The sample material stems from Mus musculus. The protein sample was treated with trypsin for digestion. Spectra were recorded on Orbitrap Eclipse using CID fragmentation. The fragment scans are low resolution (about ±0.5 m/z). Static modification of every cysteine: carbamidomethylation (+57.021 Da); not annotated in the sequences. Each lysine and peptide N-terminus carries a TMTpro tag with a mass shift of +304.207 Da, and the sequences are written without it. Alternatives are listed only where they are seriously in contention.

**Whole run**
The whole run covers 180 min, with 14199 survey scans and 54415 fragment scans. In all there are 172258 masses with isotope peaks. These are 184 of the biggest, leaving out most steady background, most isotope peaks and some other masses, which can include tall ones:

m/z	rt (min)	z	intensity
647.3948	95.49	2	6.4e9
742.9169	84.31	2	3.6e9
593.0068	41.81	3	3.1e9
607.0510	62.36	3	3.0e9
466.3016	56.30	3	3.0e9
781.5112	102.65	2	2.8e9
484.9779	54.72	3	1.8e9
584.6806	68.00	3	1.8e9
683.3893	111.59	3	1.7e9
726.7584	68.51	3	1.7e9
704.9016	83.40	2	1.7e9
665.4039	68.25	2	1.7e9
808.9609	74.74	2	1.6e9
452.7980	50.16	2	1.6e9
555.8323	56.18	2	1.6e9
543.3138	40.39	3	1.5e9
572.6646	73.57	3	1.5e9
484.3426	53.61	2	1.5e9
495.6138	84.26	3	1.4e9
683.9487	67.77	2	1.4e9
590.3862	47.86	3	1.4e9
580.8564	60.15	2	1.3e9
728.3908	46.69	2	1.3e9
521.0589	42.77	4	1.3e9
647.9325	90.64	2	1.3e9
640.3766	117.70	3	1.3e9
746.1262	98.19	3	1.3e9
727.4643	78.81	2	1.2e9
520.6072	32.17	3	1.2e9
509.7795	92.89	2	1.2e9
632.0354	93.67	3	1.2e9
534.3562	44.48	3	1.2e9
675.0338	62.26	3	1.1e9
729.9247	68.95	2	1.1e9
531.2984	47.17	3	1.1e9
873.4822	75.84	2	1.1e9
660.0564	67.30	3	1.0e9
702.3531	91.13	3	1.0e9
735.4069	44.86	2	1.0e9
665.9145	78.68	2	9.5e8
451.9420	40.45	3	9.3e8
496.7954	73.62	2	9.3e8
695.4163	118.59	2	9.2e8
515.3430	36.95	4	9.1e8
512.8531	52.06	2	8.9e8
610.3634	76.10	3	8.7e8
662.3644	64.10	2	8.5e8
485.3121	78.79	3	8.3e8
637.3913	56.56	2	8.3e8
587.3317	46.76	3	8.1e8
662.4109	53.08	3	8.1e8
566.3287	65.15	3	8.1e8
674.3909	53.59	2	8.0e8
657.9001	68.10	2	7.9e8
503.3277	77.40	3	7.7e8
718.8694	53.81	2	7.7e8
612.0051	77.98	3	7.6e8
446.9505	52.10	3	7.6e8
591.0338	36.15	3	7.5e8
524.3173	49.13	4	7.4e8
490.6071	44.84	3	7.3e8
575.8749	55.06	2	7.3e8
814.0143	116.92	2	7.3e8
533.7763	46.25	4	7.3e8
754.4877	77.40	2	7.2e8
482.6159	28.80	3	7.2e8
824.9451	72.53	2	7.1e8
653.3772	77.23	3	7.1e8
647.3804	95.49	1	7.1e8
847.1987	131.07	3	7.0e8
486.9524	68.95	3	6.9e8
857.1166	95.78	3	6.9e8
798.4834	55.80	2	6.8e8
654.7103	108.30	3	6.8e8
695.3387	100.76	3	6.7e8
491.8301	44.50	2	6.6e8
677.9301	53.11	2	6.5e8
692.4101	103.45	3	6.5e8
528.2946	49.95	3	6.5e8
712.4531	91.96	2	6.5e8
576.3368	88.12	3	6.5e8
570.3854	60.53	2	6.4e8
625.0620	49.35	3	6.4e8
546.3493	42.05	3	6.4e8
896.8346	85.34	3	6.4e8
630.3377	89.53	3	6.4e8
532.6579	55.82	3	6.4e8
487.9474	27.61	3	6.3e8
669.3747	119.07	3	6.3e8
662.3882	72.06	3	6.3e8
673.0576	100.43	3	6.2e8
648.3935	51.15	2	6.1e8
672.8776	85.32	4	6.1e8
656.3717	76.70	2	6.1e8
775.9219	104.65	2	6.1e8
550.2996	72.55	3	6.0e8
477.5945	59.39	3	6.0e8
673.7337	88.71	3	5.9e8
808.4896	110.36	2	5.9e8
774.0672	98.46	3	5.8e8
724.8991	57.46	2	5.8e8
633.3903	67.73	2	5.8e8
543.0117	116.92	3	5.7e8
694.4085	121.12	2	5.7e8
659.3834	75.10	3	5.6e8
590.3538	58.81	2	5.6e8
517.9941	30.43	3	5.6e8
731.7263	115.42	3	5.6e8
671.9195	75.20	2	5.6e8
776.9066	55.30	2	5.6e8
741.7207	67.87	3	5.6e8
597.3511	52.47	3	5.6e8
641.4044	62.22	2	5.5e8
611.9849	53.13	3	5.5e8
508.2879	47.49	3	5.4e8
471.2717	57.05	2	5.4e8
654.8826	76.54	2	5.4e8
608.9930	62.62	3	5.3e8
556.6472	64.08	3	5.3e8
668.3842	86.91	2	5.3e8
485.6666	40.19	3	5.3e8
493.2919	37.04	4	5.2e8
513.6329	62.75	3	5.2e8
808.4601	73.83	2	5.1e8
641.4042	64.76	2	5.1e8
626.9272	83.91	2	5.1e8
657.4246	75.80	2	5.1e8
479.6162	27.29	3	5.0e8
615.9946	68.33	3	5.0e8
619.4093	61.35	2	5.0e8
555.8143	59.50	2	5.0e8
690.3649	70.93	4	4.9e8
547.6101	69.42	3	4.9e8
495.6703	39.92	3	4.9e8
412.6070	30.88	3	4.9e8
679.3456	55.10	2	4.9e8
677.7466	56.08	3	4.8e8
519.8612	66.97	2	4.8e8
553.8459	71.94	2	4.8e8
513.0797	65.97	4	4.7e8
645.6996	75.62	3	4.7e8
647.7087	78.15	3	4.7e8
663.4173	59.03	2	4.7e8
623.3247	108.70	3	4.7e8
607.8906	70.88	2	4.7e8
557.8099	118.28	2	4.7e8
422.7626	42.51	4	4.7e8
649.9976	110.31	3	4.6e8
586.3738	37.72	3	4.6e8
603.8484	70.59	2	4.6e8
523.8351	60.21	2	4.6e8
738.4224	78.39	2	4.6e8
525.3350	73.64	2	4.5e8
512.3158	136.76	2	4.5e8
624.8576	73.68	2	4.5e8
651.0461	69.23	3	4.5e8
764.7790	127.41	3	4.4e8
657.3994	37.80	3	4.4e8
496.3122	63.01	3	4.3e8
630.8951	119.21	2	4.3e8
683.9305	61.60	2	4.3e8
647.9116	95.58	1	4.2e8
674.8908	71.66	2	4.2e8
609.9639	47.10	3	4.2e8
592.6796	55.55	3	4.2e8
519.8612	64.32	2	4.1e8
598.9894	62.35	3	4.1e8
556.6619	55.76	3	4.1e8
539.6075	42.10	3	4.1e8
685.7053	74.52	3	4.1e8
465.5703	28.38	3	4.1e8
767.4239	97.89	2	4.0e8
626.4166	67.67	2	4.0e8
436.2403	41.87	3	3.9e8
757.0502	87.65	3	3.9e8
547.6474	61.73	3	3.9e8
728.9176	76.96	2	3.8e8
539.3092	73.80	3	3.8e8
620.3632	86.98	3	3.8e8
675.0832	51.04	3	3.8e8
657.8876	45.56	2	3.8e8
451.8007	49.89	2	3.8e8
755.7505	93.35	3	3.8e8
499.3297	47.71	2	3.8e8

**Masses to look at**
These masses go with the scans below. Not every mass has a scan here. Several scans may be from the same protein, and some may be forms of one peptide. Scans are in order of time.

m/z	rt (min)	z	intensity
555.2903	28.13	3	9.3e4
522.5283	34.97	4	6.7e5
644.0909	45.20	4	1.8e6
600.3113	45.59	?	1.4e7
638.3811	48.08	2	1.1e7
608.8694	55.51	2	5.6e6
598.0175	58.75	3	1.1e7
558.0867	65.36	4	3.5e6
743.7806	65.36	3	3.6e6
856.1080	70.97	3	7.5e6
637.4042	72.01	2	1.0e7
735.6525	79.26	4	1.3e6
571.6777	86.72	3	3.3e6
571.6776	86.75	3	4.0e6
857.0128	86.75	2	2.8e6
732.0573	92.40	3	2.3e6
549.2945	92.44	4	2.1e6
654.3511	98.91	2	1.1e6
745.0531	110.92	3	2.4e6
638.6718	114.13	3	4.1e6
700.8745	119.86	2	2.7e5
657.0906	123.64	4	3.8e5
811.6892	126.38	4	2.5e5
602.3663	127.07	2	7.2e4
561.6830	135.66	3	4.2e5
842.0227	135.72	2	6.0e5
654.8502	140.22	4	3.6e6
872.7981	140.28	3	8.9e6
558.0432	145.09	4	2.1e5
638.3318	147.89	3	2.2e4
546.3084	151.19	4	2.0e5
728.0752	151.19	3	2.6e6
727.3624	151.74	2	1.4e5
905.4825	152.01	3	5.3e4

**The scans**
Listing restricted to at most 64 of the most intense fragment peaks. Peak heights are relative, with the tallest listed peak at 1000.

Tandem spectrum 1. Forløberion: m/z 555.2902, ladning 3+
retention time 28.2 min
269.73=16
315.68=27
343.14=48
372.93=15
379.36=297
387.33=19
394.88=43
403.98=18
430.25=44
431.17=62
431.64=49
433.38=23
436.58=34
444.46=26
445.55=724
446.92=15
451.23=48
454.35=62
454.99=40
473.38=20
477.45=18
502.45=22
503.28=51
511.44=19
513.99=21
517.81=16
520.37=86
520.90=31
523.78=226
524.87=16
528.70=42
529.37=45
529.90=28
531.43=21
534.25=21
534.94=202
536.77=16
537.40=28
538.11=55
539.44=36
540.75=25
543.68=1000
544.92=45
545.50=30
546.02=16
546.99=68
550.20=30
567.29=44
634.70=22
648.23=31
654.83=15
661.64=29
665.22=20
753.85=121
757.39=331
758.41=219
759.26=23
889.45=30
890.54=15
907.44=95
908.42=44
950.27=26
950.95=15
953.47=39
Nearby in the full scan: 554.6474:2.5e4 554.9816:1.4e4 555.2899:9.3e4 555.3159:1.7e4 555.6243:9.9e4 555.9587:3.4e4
Suggested sequence: QSQGTTPDTTPAR [confident]
Source protein: Ankyrin-2 (Ank2, Q8C8R3)
Annotated peaks: 343.14: y3; 379.36: y7++; 433.38: b1; 445.55: b6-H2O++; 520.37: b2; 757.39: y7; 889.45: b6-H2O; 890.54: b6-H2O isotope; 907.44: b6; 908.42: b6 isotope

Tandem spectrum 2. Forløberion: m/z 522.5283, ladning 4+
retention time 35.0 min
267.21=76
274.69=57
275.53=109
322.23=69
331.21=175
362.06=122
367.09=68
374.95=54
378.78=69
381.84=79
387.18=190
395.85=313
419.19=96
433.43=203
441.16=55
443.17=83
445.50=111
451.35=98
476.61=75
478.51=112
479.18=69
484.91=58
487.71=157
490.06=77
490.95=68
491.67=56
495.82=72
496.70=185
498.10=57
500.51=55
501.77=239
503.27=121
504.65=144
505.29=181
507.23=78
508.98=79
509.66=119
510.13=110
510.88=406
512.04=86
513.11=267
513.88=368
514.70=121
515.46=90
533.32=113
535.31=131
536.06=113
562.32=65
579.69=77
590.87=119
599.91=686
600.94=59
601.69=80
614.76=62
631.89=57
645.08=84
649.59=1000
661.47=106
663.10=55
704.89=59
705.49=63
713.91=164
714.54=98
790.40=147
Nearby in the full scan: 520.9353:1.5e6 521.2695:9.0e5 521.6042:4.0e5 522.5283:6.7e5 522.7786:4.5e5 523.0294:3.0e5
Suggested sequence: GGNQEVEIAHCHK [confident]
Source protein: cAMP-dependent protein kinase type II-alpha regulatory subunit (Prkar2a, P12367)
Annotated peaks: 362.06: b1; 395.85: b5++; 419.19: b2; 433.43: y8+++ or y1-H2O; 445.50: b6++; 451.35: y1; 505.29: a3; 509.66: b7++; 533.32: b3; 535.31: y6++; 599.91: y7++; 649.59: y8++; 661.47: b4 or b10-H2O++; 713.91: y9++; 790.40: b5

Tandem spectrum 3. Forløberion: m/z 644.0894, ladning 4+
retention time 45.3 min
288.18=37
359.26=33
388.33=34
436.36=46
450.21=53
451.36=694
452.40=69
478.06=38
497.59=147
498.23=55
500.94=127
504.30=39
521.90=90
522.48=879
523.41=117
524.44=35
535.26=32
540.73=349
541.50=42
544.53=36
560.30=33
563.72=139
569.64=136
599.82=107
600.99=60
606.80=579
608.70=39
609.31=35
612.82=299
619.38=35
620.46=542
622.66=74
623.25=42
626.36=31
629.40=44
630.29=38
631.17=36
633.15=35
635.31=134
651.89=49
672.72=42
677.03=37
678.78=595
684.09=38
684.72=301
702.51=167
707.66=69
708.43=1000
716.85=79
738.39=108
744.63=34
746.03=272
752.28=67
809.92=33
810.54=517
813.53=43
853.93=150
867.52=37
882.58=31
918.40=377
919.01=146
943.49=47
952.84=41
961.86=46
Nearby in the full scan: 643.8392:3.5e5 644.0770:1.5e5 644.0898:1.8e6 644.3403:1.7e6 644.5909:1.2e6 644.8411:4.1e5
Suggested sequence: EDAPPEDKESESEAK [confident]
Source protein: Phosphatidate cytidylyltransferase 2 (Cds2, Q99L43)
Annotated peaks: 451.36: y1; 452.40: y1 isotope; 522.48: y2; 523.41: y2 isotope; 620.46: b3; 738.39: y4; 746.03: b8++; 810.54: b9++; 853.93: b10++; 867.52: y5; 918.40: b11++; 943.49: b6

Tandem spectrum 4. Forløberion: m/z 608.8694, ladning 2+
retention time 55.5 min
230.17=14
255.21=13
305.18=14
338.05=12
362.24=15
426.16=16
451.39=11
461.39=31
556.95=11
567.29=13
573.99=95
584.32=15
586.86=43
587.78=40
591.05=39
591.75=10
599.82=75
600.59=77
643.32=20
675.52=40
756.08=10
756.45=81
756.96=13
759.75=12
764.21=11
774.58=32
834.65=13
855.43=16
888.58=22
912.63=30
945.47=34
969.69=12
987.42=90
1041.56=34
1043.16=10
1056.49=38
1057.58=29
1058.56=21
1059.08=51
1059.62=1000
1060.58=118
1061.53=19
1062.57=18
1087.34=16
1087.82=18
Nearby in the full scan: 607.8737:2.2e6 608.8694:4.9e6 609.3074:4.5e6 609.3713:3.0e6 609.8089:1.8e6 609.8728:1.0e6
Suggested sequence: GVLTVNGPR [confident]
Source protein: Alpha-crystallin B chain (Cryab, P23927)
Annotated peaks: 461.39: b2; 599.82: p-H2O++; 643.32: y6; 675.52: b4; 756.45: y7; 774.58: b5; 888.58: b6; 945.47: b7

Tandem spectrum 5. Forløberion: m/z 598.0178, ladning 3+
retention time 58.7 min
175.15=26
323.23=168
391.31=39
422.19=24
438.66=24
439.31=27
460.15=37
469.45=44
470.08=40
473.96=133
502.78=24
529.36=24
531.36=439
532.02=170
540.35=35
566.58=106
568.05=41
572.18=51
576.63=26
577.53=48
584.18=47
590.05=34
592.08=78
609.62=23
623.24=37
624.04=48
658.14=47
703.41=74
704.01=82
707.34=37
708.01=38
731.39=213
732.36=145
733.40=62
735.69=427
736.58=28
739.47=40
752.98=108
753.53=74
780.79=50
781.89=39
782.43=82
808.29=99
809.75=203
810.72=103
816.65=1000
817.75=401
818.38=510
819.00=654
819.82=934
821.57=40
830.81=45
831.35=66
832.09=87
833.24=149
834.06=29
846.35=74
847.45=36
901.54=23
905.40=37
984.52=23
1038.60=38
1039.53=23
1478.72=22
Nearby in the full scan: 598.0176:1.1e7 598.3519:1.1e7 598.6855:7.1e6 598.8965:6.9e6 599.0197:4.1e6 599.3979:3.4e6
Suggested sequence: no confident match

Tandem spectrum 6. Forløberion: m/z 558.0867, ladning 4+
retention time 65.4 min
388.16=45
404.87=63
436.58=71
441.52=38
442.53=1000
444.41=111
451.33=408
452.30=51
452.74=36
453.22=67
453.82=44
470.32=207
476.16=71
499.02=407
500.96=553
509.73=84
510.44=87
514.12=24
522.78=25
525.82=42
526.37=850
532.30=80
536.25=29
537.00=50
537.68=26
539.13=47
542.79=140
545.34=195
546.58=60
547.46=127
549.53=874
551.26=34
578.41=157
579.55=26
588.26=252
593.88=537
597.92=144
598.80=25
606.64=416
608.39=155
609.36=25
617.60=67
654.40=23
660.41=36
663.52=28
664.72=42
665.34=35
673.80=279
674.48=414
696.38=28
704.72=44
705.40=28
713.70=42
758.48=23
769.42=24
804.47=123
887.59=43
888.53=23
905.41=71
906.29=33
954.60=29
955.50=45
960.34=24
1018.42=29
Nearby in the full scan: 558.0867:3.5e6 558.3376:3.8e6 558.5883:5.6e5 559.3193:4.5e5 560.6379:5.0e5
Suggested sequence: EGSPETLTNLKK [confident]
Source protein: Very-long-chain (3R)-3-hydroxyacyl-CoA dehydratase 3 (Hacd3, Q8K2C9)
Annotated peaks: 442.53: y6+++ or y2++; 444.41: b6-H2O++; 451.33: y1; 452.30: y1 isotope; 499.02: y3++; 500.96: b7-H2O++; 509.73: b7++; 578.41: b3; 579.55: b3 isotope; 606.64: y5++; 608.39: b9-H2O++; 673.80: b10++; 713.70: y7++; 804.47: b5; 905.41: b6; 906.29: b6 isotope

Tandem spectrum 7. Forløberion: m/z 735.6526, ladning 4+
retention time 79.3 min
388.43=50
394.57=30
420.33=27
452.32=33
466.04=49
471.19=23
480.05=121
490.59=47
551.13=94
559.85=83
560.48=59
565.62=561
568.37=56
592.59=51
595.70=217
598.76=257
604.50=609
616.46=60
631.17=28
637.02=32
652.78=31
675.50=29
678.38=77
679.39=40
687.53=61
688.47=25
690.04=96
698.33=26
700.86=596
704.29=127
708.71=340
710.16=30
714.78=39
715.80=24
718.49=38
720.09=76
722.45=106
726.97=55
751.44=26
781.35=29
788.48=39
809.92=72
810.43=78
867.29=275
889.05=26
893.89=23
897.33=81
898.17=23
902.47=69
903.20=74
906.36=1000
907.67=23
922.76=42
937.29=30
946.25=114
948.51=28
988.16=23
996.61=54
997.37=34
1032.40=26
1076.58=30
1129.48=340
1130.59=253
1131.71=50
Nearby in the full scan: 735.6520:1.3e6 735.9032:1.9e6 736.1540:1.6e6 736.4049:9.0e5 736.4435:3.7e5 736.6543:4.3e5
Suggested sequence: VLVATCTSANGKPPSAVSWETR [confident]
Source protein: Nectin-1 (Nectin1, Q9JKF6)
Annotated peaks: 565.62: y10++; 604.50: b9++; 616.46: b3; 678.38: y5; 679.39: y5 isotope; 687.53: b4; 688.47: b4 isotope; 690.04: b11++; 788.48: b5; 867.29: y13++; 897.33: b12-H2O++; 906.36: b12++; 946.25: y15++; 948.51: b6; 996.61: y16++; 1032.40: y9; 1076.58: y17++; 1129.48: y10; 1130.59: y10 isotope

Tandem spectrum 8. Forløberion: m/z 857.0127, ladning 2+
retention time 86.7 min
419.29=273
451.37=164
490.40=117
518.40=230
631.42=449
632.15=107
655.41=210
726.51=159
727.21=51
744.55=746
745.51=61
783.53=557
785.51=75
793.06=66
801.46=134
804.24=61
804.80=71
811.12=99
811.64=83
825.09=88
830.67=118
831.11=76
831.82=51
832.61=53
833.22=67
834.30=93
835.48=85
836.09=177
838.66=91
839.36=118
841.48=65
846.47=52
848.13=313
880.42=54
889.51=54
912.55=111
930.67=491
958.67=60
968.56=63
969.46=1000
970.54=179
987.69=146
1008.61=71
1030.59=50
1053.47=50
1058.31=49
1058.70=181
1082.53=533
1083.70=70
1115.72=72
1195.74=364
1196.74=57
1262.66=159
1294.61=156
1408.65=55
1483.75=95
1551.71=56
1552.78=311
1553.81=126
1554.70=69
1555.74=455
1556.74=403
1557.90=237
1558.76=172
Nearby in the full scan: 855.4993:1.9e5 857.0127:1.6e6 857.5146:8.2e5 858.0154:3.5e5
Suggested sequence: NVLIGEGAGFK [confident]
Source protein: Medium-chain specific acyl-CoA dehydrogenase, mitochondrial (Acadm, P45952)
Annotated peaks: 419.29: b1; 451.37: y1; 490.40: a2; 518.40: b2; 631.42: b3; 655.41: y3; 726.51: y4 or b4-H2O; 744.55: b4; 745.51: b4 isotope; 783.53: y5; 801.46: b5; 848.13: p-H2O++; 912.55: y6; 930.67: b6; 969.46: y7; 987.69: b7; 1030.59: a8; 1058.70: b8; 1082.53: y8; 1083.70: y8 isotope; 1115.72: b9; 1195.74: y9; 1196.74: y9 isotope; 1262.66: b10

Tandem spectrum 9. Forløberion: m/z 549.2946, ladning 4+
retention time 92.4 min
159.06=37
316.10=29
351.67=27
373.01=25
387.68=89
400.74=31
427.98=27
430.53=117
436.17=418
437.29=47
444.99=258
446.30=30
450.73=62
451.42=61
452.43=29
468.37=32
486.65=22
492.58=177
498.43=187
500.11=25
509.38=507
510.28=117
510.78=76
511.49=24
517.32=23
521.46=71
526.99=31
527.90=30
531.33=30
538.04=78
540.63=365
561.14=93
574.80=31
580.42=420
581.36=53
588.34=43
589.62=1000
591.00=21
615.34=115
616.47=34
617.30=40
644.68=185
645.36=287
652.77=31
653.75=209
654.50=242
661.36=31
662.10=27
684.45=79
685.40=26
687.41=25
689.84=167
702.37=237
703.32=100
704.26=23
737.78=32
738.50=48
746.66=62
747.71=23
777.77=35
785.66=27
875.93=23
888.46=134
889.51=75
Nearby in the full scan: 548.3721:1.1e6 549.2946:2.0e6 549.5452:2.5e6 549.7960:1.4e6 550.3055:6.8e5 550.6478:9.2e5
Suggested sequence: YFSWEGTFQHVGK [confident]
Source protein: Elongation factor 1-gamma (Eef1g, Q9D8N0)
Annotated peaks: 159.06: immonium W; 444.99: b4++; 451.42: y1; 468.37: b1; 498.43: y10+++; 509.38: b5++; 561.14: y7++; 580.42: y8-H2O++; 589.62: y8++; 615.34: b2; 616.47: b2 isotope; 653.75: y9++; 702.37: b3; 703.32: b3 isotope; 888.46: b4; 889.51: b4 isotope

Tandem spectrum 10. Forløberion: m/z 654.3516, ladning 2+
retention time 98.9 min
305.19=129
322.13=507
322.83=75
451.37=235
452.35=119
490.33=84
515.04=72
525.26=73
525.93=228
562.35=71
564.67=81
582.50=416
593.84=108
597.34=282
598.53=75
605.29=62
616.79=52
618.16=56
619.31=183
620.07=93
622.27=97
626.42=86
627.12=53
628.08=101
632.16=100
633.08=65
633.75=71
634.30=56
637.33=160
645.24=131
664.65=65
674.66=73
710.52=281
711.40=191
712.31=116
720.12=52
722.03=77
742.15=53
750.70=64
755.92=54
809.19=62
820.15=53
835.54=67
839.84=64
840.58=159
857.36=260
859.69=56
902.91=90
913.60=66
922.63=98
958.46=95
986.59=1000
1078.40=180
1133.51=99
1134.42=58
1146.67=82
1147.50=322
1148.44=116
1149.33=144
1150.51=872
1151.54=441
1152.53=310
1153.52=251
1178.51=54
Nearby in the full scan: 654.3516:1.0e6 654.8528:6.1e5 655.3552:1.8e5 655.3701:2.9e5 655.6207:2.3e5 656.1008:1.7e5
Suggested sequence: YELFEFR [probable]; else EYLEFFR [unlikely]
More than one peptide fits the precursor and some of the fragments.
Source protein: Vacuolar protein sorting-associated protein 45 (Vps45, P97390)
Annotated peaks (best match): 305.19: y2-NH3; 322.13: y2; 451.37: y3; 597.34: b2; 645.24: p-H2O++; 710.52: b3; 840.58: y6; 857.36: b4; 986.59: b5; 1133.51: b6; 1134.42: b6 isotope

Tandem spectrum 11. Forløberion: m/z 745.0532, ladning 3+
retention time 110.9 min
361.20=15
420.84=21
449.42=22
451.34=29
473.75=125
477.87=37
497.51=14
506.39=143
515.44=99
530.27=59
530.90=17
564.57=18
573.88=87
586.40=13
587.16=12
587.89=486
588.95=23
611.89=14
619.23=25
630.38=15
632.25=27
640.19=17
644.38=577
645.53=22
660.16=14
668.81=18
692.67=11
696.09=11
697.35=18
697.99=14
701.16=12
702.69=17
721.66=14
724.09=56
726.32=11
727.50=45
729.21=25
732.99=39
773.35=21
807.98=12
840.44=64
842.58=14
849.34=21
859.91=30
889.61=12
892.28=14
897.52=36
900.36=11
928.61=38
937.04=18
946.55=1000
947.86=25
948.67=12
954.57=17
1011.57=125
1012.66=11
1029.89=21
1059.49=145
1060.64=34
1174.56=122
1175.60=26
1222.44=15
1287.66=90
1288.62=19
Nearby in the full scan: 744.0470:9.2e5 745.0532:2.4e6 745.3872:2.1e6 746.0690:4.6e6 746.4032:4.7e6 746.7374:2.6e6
Suggested sequence: PIPDIGGGYIPTEEEWR [confident]
Source protein: OCIA domain-containing protein 1 (Ociad1, Q9CRD0)
Annotated peaks: 473.75: y7++; 506.39: b8++; 515.44: b2; 530.27: y8++; 587.89: b9++; 619.23: y4; 644.38: b10++; 727.50: b4; 840.44: b5; 849.34: y6; 859.91: y15++; 897.52: b6; 946.55: y7; 1011.57: b8; 1012.66: b8 isotope; 1059.49: y8; 1060.64: y8 isotope; 1174.56: b9; 1175.60: b9 isotope; 1287.66: b10; 1288.62: b10 isotope

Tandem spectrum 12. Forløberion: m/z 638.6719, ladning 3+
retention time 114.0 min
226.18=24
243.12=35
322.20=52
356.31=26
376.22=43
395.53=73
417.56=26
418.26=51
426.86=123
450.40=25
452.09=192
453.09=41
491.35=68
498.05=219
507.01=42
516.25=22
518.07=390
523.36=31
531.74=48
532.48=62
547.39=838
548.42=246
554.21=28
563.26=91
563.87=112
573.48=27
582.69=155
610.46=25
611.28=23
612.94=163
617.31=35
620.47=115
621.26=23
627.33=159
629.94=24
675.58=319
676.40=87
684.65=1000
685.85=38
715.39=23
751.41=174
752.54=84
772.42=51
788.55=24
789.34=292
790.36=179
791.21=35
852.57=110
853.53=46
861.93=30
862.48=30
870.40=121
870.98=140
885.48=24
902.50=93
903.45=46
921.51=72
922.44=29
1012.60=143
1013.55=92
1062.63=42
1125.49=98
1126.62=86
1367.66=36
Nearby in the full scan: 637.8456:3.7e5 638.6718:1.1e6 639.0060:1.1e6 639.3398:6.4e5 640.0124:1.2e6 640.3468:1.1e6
Suggested sequence: WFLTCINQPQFR [confident]
Source protein: Elongation factor 1-gamma (Eef1g, Q9D8N0)
Annotated peaks: 322.20: y2; 395.53: y6++; 426.86: b4++; 450.40: y3; 452.09: y7++; 491.35: b1; 531.74: y8++; 547.39: y4; 548.42: y4 isotope; 563.26: b6++; 582.69: y9++; 610.46: a2; 620.47: b7++ or b2-H2O; 629.94: y10-H2O++; 675.58: y5 or b8-H2O++; 684.65: b8++; 751.41: b3; 752.54: b3 isotope; 772.42: y6-NH3; 789.34: y6; 790.36: y6 isotope; 852.57: b4; 853.53: b4 isotope; 870.40: b11++; 885.48: y7-NH3; 902.50: y7; 903.45: y7 isotope; 1012.60: b5; 1013.55: b5 isotope; 1062.63: y8; 1125.49: b6; 1126.62: b6 isotope; 1367.66: b8

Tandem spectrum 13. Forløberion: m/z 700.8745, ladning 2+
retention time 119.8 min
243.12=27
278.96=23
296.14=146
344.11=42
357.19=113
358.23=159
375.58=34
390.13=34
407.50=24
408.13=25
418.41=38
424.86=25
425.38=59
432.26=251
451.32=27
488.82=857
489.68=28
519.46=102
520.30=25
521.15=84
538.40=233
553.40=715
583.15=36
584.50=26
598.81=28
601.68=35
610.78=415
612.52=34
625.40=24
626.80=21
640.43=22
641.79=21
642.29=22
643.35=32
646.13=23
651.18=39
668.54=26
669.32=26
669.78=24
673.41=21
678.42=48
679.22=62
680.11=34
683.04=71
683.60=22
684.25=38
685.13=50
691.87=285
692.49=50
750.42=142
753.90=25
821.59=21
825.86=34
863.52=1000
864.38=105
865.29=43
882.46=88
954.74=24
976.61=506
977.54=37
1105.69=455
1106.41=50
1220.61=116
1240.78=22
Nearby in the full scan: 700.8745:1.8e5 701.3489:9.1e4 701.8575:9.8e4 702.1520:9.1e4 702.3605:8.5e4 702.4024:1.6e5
Suggested sequence: TICAILENY [confident]
Source protein: Serine--tRNA ligase, cytoplasmic (Sars1, P26638)
Annotated peaks: 296.14: y2; 408.13: y3-NH3; 519.46: b2; 538.40: y4; 691.87: p-H2O++; 750.42: b4; 863.52: b5; 882.46: y7; 976.61: b6; 1105.69: b7

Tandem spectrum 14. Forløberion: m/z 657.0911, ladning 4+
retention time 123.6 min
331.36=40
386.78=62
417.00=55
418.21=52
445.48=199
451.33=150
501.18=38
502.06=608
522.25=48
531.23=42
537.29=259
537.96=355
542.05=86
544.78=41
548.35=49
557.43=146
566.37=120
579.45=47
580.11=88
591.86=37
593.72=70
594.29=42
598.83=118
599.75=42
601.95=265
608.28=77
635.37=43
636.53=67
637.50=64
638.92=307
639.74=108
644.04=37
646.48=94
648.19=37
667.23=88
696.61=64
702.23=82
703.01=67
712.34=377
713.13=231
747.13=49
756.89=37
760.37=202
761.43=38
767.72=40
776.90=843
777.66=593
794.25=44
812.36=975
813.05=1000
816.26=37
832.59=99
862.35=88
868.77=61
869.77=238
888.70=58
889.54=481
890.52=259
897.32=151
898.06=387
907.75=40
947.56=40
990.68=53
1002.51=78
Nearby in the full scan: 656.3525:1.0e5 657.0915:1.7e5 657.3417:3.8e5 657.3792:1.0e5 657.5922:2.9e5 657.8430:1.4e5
Suggested sequence: LIDWGLAEFYHPAQEYNVR [confident]
Source protein: Casein kinase II subunit alpha' (Csnk2a2, O54833)
Annotated peaks: 445.48: b5++; 502.06: b6++; 542.05: y13+++; 557.43: y9++; 598.83: y15+++; 601.95: b8++; 638.92: y10++; 646.48: b3; 712.34: y11++; 776.90: y12++; 812.36: y13++; 832.59: b4; 889.54: b5; 890.52: b5 isotope; 897.32: y15++; 990.68: y16++; 1002.51: b6

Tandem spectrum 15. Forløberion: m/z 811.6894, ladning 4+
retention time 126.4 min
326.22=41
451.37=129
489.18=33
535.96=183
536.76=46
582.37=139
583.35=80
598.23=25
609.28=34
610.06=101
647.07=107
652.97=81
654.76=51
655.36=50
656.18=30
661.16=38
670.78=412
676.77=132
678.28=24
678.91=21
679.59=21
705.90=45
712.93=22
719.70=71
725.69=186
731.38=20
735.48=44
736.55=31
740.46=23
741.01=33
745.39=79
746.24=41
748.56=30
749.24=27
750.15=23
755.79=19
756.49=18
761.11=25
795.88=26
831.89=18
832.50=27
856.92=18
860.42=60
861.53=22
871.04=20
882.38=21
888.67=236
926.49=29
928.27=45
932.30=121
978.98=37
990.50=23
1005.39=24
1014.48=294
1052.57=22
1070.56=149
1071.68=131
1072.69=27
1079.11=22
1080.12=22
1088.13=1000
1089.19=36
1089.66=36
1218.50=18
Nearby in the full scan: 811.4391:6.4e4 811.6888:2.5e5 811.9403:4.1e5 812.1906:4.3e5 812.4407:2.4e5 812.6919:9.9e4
Suggested sequence: AQVHLDQVITSPFNTAFPLDYMK [confident]
Source protein: Ankyrin-2 (Ank2, Q8C8R3)
Annotated peaks: 451.37: y1; 535.96: y6++; 582.37: y2; 609.28: y7++; 740.46: b4; 745.39: y3; 746.24: y3 isotope; 860.42: y4; 861.53: y4 isotope; 1014.48: b16++; 1052.57: y6-H2O; 1070.56: y6

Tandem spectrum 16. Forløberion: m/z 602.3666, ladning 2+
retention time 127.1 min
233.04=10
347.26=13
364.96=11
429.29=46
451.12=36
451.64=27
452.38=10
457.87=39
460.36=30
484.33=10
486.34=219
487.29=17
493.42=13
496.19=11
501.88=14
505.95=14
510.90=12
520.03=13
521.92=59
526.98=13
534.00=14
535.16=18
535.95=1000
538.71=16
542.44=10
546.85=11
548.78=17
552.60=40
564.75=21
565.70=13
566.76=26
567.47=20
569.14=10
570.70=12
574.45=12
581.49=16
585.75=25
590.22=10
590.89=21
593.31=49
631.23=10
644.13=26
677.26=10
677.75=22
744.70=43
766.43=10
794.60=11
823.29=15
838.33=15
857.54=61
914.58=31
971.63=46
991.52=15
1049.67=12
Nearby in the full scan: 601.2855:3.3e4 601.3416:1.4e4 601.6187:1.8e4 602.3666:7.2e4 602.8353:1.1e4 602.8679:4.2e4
Suggested sequence: LAAAILGGVD [probable]
Source protein: rRNA 2'-O-methyltransferase fibrillarin (Fbl, P35550) (or a close relative)
Annotated peaks: 460.36: y5; 486.34: b8++; 593.31: p-H2O++; 744.70: b5; 857.54: b6; 914.58: b7; 971.63: b8

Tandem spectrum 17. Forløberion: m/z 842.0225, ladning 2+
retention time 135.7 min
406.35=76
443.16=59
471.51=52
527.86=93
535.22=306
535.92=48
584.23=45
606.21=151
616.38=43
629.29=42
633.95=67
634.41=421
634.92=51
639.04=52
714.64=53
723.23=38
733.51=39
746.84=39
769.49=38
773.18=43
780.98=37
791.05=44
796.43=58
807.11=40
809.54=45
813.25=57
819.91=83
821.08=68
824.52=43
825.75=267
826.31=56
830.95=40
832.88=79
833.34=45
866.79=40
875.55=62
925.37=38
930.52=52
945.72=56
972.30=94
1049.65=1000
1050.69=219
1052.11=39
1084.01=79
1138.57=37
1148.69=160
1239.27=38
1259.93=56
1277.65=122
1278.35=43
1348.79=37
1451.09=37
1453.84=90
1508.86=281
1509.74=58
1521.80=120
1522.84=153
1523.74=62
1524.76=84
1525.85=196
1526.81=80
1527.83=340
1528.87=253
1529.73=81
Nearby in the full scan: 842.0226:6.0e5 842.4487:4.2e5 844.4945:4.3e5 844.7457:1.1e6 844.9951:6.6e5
Suggested sequence: TEVPPLLLILDR [probable]
Source protein: Vacuolar protein sorting-associated protein 45 (Vps45, P97390)
Annotated peaks: 406.35: b1; 535.22: b2; 606.21: a3; 616.38: b3-H2O; 629.29: y5; 634.41: b3; 1049.65: y9; 1050.69: y9 isotope; 1148.69: y10; 1277.65: y11; 1508.86: b11; 1509.74: b11 isotope

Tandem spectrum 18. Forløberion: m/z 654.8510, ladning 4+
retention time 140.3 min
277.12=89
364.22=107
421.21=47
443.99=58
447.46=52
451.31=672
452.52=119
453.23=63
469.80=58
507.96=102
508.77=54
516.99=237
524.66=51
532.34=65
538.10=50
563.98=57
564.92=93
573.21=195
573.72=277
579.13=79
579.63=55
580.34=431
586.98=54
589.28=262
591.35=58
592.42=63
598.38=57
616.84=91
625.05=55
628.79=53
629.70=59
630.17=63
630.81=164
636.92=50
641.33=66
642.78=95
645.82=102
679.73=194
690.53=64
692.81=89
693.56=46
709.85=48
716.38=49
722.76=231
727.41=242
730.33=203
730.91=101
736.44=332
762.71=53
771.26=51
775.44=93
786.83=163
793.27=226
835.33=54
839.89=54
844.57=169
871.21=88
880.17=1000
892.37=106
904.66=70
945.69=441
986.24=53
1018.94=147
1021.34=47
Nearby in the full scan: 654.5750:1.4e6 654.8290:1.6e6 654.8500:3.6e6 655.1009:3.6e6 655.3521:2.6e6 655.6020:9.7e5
Suggested sequence: NLDQEQLSQVLDAMFEK [confident]
Source protein: cAMP-dependent protein kinase type II-alpha regulatory subunit (Prkar2a, P12367)
Annotated peaks: 364.22: y3++; 451.31: y1; 516.99: b6++; 532.34: b2; 580.34: y2; 616.84: b8++; 628.79: y8++; 692.81: y9++; 727.41: y3; 730.33: b10++; 736.44: y10++; 775.44: b4; 786.83: b11++; 793.27: y11++; 844.57: b12++; 871.21: b13-H2O++; 880.17: b13++; 945.69: b14++; 1018.94: b15++

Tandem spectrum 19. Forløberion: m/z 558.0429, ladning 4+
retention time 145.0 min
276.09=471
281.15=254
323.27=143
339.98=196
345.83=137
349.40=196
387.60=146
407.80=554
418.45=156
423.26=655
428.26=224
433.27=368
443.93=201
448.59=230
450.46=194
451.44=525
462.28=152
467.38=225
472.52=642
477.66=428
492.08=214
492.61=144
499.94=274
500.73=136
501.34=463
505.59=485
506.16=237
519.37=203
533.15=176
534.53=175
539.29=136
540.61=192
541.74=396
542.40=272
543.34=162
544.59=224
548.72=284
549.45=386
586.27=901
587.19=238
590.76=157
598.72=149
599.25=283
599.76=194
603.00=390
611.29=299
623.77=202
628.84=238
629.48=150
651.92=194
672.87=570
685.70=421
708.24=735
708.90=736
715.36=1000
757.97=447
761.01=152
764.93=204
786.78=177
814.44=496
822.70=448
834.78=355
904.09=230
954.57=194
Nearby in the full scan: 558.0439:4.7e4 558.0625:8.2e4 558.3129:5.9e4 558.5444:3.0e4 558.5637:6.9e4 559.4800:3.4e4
Suggested sequence: QQPPDLVDFAVEYFTR [confident]
Source protein: cAMP-dependent protein kinase type II-alpha regulatory subunit (Prkar2a, P12367)
Annotated peaks: 276.09: y2; 407.80: y6++; 423.26: y3; 433.27: b1; 586.27: y4; 587.19: y4 isotope; 599.25: b8++; 623.77: y10++; 672.87: b9++; 708.24: b10++; 715.36: y5; 757.97: b11++; 814.44: y6; 822.70: b12++; 834.78: y14++; 904.09: b13++

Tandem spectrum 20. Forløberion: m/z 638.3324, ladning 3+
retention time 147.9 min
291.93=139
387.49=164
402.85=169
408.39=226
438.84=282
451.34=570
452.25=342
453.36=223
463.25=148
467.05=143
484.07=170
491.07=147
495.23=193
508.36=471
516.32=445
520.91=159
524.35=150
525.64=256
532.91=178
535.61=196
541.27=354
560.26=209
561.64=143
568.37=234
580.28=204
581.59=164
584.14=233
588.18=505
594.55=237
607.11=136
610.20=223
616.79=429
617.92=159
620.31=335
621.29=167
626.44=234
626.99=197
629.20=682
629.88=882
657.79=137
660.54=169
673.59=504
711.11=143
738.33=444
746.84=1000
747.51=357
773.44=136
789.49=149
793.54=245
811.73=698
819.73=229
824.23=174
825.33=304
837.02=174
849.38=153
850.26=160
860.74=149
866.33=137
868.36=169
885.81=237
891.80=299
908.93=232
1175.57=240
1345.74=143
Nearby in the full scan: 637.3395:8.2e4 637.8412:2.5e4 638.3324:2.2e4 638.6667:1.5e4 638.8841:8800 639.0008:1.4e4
Suggested sequence: LLELCNQGLFECL [probable]
Source protein: Large proline-rich protein BAG6 (Bag6, Q9Z1R2)
Annotated peaks: 291.93: y2; 524.35: b6++; 568.37: y4; 588.18: b7++; 616.79: b8++; 660.54: b3; 673.59: b9++; 738.33: y6; 746.84: b10++; 773.44: b4; 811.73: b11++; 866.33: y7; 891.80: b12++; 1175.57: b7; 1345.74: b9

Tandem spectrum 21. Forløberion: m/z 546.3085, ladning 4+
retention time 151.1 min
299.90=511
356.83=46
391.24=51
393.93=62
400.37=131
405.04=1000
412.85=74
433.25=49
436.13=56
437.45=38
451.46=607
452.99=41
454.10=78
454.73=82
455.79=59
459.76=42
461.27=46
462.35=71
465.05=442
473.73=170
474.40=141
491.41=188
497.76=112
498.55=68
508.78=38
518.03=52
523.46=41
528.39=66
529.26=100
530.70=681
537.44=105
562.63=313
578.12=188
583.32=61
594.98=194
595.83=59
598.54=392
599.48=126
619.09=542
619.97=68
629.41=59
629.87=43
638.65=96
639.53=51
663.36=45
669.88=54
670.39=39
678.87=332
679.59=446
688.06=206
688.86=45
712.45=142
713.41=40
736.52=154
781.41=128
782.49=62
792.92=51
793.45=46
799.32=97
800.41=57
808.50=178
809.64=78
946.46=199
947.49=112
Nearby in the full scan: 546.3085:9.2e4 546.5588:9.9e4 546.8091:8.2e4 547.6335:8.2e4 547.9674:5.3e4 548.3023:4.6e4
Suggested sequence: MFESFIESVPLFK [confident]
Source protein: cAMP-dependent protein kinase type II-alpha regulatory subunit (Prkar2a, P12367)
Annotated peaks: 299.90: y2++; 400.37: b4++; 405.04: y4++; 451.46: y1; 497.76: y6++; 530.70: b6++; 562.63: y7++; 583.32: b2; 594.98: b7++; 598.54: y2; 599.48: y2 isotope; 619.09: y8++; 638.65: b8++; 678.87: b9-H2O++; 688.06: b9++; 712.45: b3; 713.41: b3 isotope; 781.41: b4-H2O; 782.49: b4-H2O isotope; 799.32: b4; 800.41: b4 isotope; 808.50: y4; 809.64: y4 isotope; 946.46: b5; 947.49: b5 isotope

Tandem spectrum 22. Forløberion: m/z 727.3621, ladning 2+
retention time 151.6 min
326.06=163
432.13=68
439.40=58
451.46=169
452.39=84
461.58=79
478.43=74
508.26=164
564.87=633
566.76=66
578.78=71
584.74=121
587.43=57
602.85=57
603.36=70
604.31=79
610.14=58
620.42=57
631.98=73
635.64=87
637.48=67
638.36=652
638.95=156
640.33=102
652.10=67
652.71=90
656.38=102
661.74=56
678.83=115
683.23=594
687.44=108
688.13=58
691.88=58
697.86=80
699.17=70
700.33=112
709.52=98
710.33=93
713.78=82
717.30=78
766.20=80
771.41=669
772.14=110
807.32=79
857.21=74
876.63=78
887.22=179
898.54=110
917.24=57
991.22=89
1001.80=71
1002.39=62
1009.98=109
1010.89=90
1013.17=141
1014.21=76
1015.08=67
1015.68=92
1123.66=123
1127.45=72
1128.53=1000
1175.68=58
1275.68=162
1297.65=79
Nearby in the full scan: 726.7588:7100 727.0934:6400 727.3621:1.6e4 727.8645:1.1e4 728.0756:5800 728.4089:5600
Suggested sequence: FSTMPFLFC [confident]
Source protein: Collagen alpha-1(IV) chain (Col4a1, P02463)
Annotated peaks: 326.06: y2; 640.33: b3; 683.23: y5; 771.41: b4; 1002.39: y8; 1128.53: b7; 1275.68: b8

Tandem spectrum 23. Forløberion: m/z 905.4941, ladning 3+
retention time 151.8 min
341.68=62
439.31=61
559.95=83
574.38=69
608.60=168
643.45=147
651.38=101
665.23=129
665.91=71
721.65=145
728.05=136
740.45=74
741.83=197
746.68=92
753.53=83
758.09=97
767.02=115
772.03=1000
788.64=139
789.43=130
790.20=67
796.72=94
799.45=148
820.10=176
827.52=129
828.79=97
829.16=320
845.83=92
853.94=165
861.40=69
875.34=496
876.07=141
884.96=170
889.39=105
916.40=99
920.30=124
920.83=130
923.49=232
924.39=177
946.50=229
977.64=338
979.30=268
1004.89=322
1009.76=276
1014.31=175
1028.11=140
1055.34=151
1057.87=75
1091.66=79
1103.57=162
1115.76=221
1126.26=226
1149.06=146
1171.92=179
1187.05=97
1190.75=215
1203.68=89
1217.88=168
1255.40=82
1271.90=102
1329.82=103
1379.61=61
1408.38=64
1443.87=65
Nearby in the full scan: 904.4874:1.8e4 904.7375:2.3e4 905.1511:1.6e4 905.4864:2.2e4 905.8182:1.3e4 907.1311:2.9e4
Suggested sequence: ADTNLGNILLNVLIAPNMPCTR [probable]
Source protein: Nuclear pore complex protein Nup50 (Nup50, Q9JIH2)
Annotated peaks: 574.38: b3-H2O; 772.03: b12++; 828.79: b13++; 875.34: y7; 884.96: b14++; 920.83: b15++; 946.50: y8; 1004.89: y18++; 1091.66: b18++; 1103.57: b8; 1329.82: b10; 1443.87: b11

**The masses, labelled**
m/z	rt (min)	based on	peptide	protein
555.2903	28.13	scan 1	QSQGTTPDTTPAR	Ank2
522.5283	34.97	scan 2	GGNQEVEIAHCHK	Prkar2a
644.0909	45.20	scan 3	EDAPPEDKESESEAK	Cds2
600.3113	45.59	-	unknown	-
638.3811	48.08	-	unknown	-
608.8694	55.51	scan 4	GVLTVNGPR	Cryab
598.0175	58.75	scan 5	unknown	-
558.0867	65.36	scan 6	EGSPETLTNLKK	Hacd3
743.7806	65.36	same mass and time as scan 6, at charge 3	EGSPETLTNLKK	Hacd3
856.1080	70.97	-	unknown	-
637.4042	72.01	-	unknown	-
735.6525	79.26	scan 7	VLVATCTSANGKPPSAVSWETR	Nectin1
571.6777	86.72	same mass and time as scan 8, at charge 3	NVLIGEGAGFK	Acadm
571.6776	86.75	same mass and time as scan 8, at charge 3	NVLIGEGAGFK	Acadm
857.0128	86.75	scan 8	NVLIGEGAGFK	Acadm
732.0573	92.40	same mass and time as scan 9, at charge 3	YFSWEGTFQHVGK	Eef1g
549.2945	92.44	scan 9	YFSWEGTFQHVGK	Eef1g
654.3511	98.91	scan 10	YELFEFR	Vps45
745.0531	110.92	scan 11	PIPDIGGGYIPTEEEWR	Ociad1
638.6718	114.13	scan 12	WFLTCINQPQFR	Eef1g
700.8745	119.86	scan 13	TICAILENY	Sars1
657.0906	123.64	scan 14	LIDWGLAEFYHPAQEYNVR	Csnk2a2
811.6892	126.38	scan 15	AQVHLDQVITSPFNTAFPLDYMK	Ank2
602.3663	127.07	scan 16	LAAAILGGVD	Fbl (or a close relative)
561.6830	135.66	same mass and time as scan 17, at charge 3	TEVPPLLLILDR	Vps45
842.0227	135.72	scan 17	TEVPPLLLILDR	Vps45
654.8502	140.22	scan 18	NLDQEQLSQVLDAMFEK	Prkar2a
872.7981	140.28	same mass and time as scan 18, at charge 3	NLDQEQLSQVLDAMFEK	Prkar2a
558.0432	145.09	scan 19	QQPPDLVDFAVEYFTR	Prkar2a
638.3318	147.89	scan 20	LLELCNQGLFECL	Bag6
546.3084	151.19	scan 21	MFESFIESVPLFK	Prkar2a
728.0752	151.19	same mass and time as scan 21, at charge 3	MFESFIESVPLFK	Prkar2a
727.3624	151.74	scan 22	FSTMPFLFC	Col4a1
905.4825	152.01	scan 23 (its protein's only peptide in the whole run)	ADTNLGNILLNVLIAPNMPCTR	Nup50 (rests on one peptide)

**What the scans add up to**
- Scans 1 and 15: 2 peptides of Ankyrin-2 (Ank2, Q8C8R3). These scans cover residues 2125-2147 and 3031-3043 of its 3898 residues.
- Scans 2, 18, 19 and 21: 4 peptides of cAMP-dependent protein kinase type II-alpha regulatory subunit (Prkar2a, P12367). These scans cover residues 23-38, 139-155, 248-260 and 317-329 of its 401 residues.
- Scans 9 and 12: 2 peptides of Elongation factor 1-gamma (Eef1g, Q9D8N0). These scans cover residues 190-201 and 416-428 of its 437 residues.
- Scans 10 and 17: 2 peptides of Vacuolar protein sorting-associated protein 45 (Vps45, P97390). These scans cover residues 199-205 and 207-218 of its 570 residues.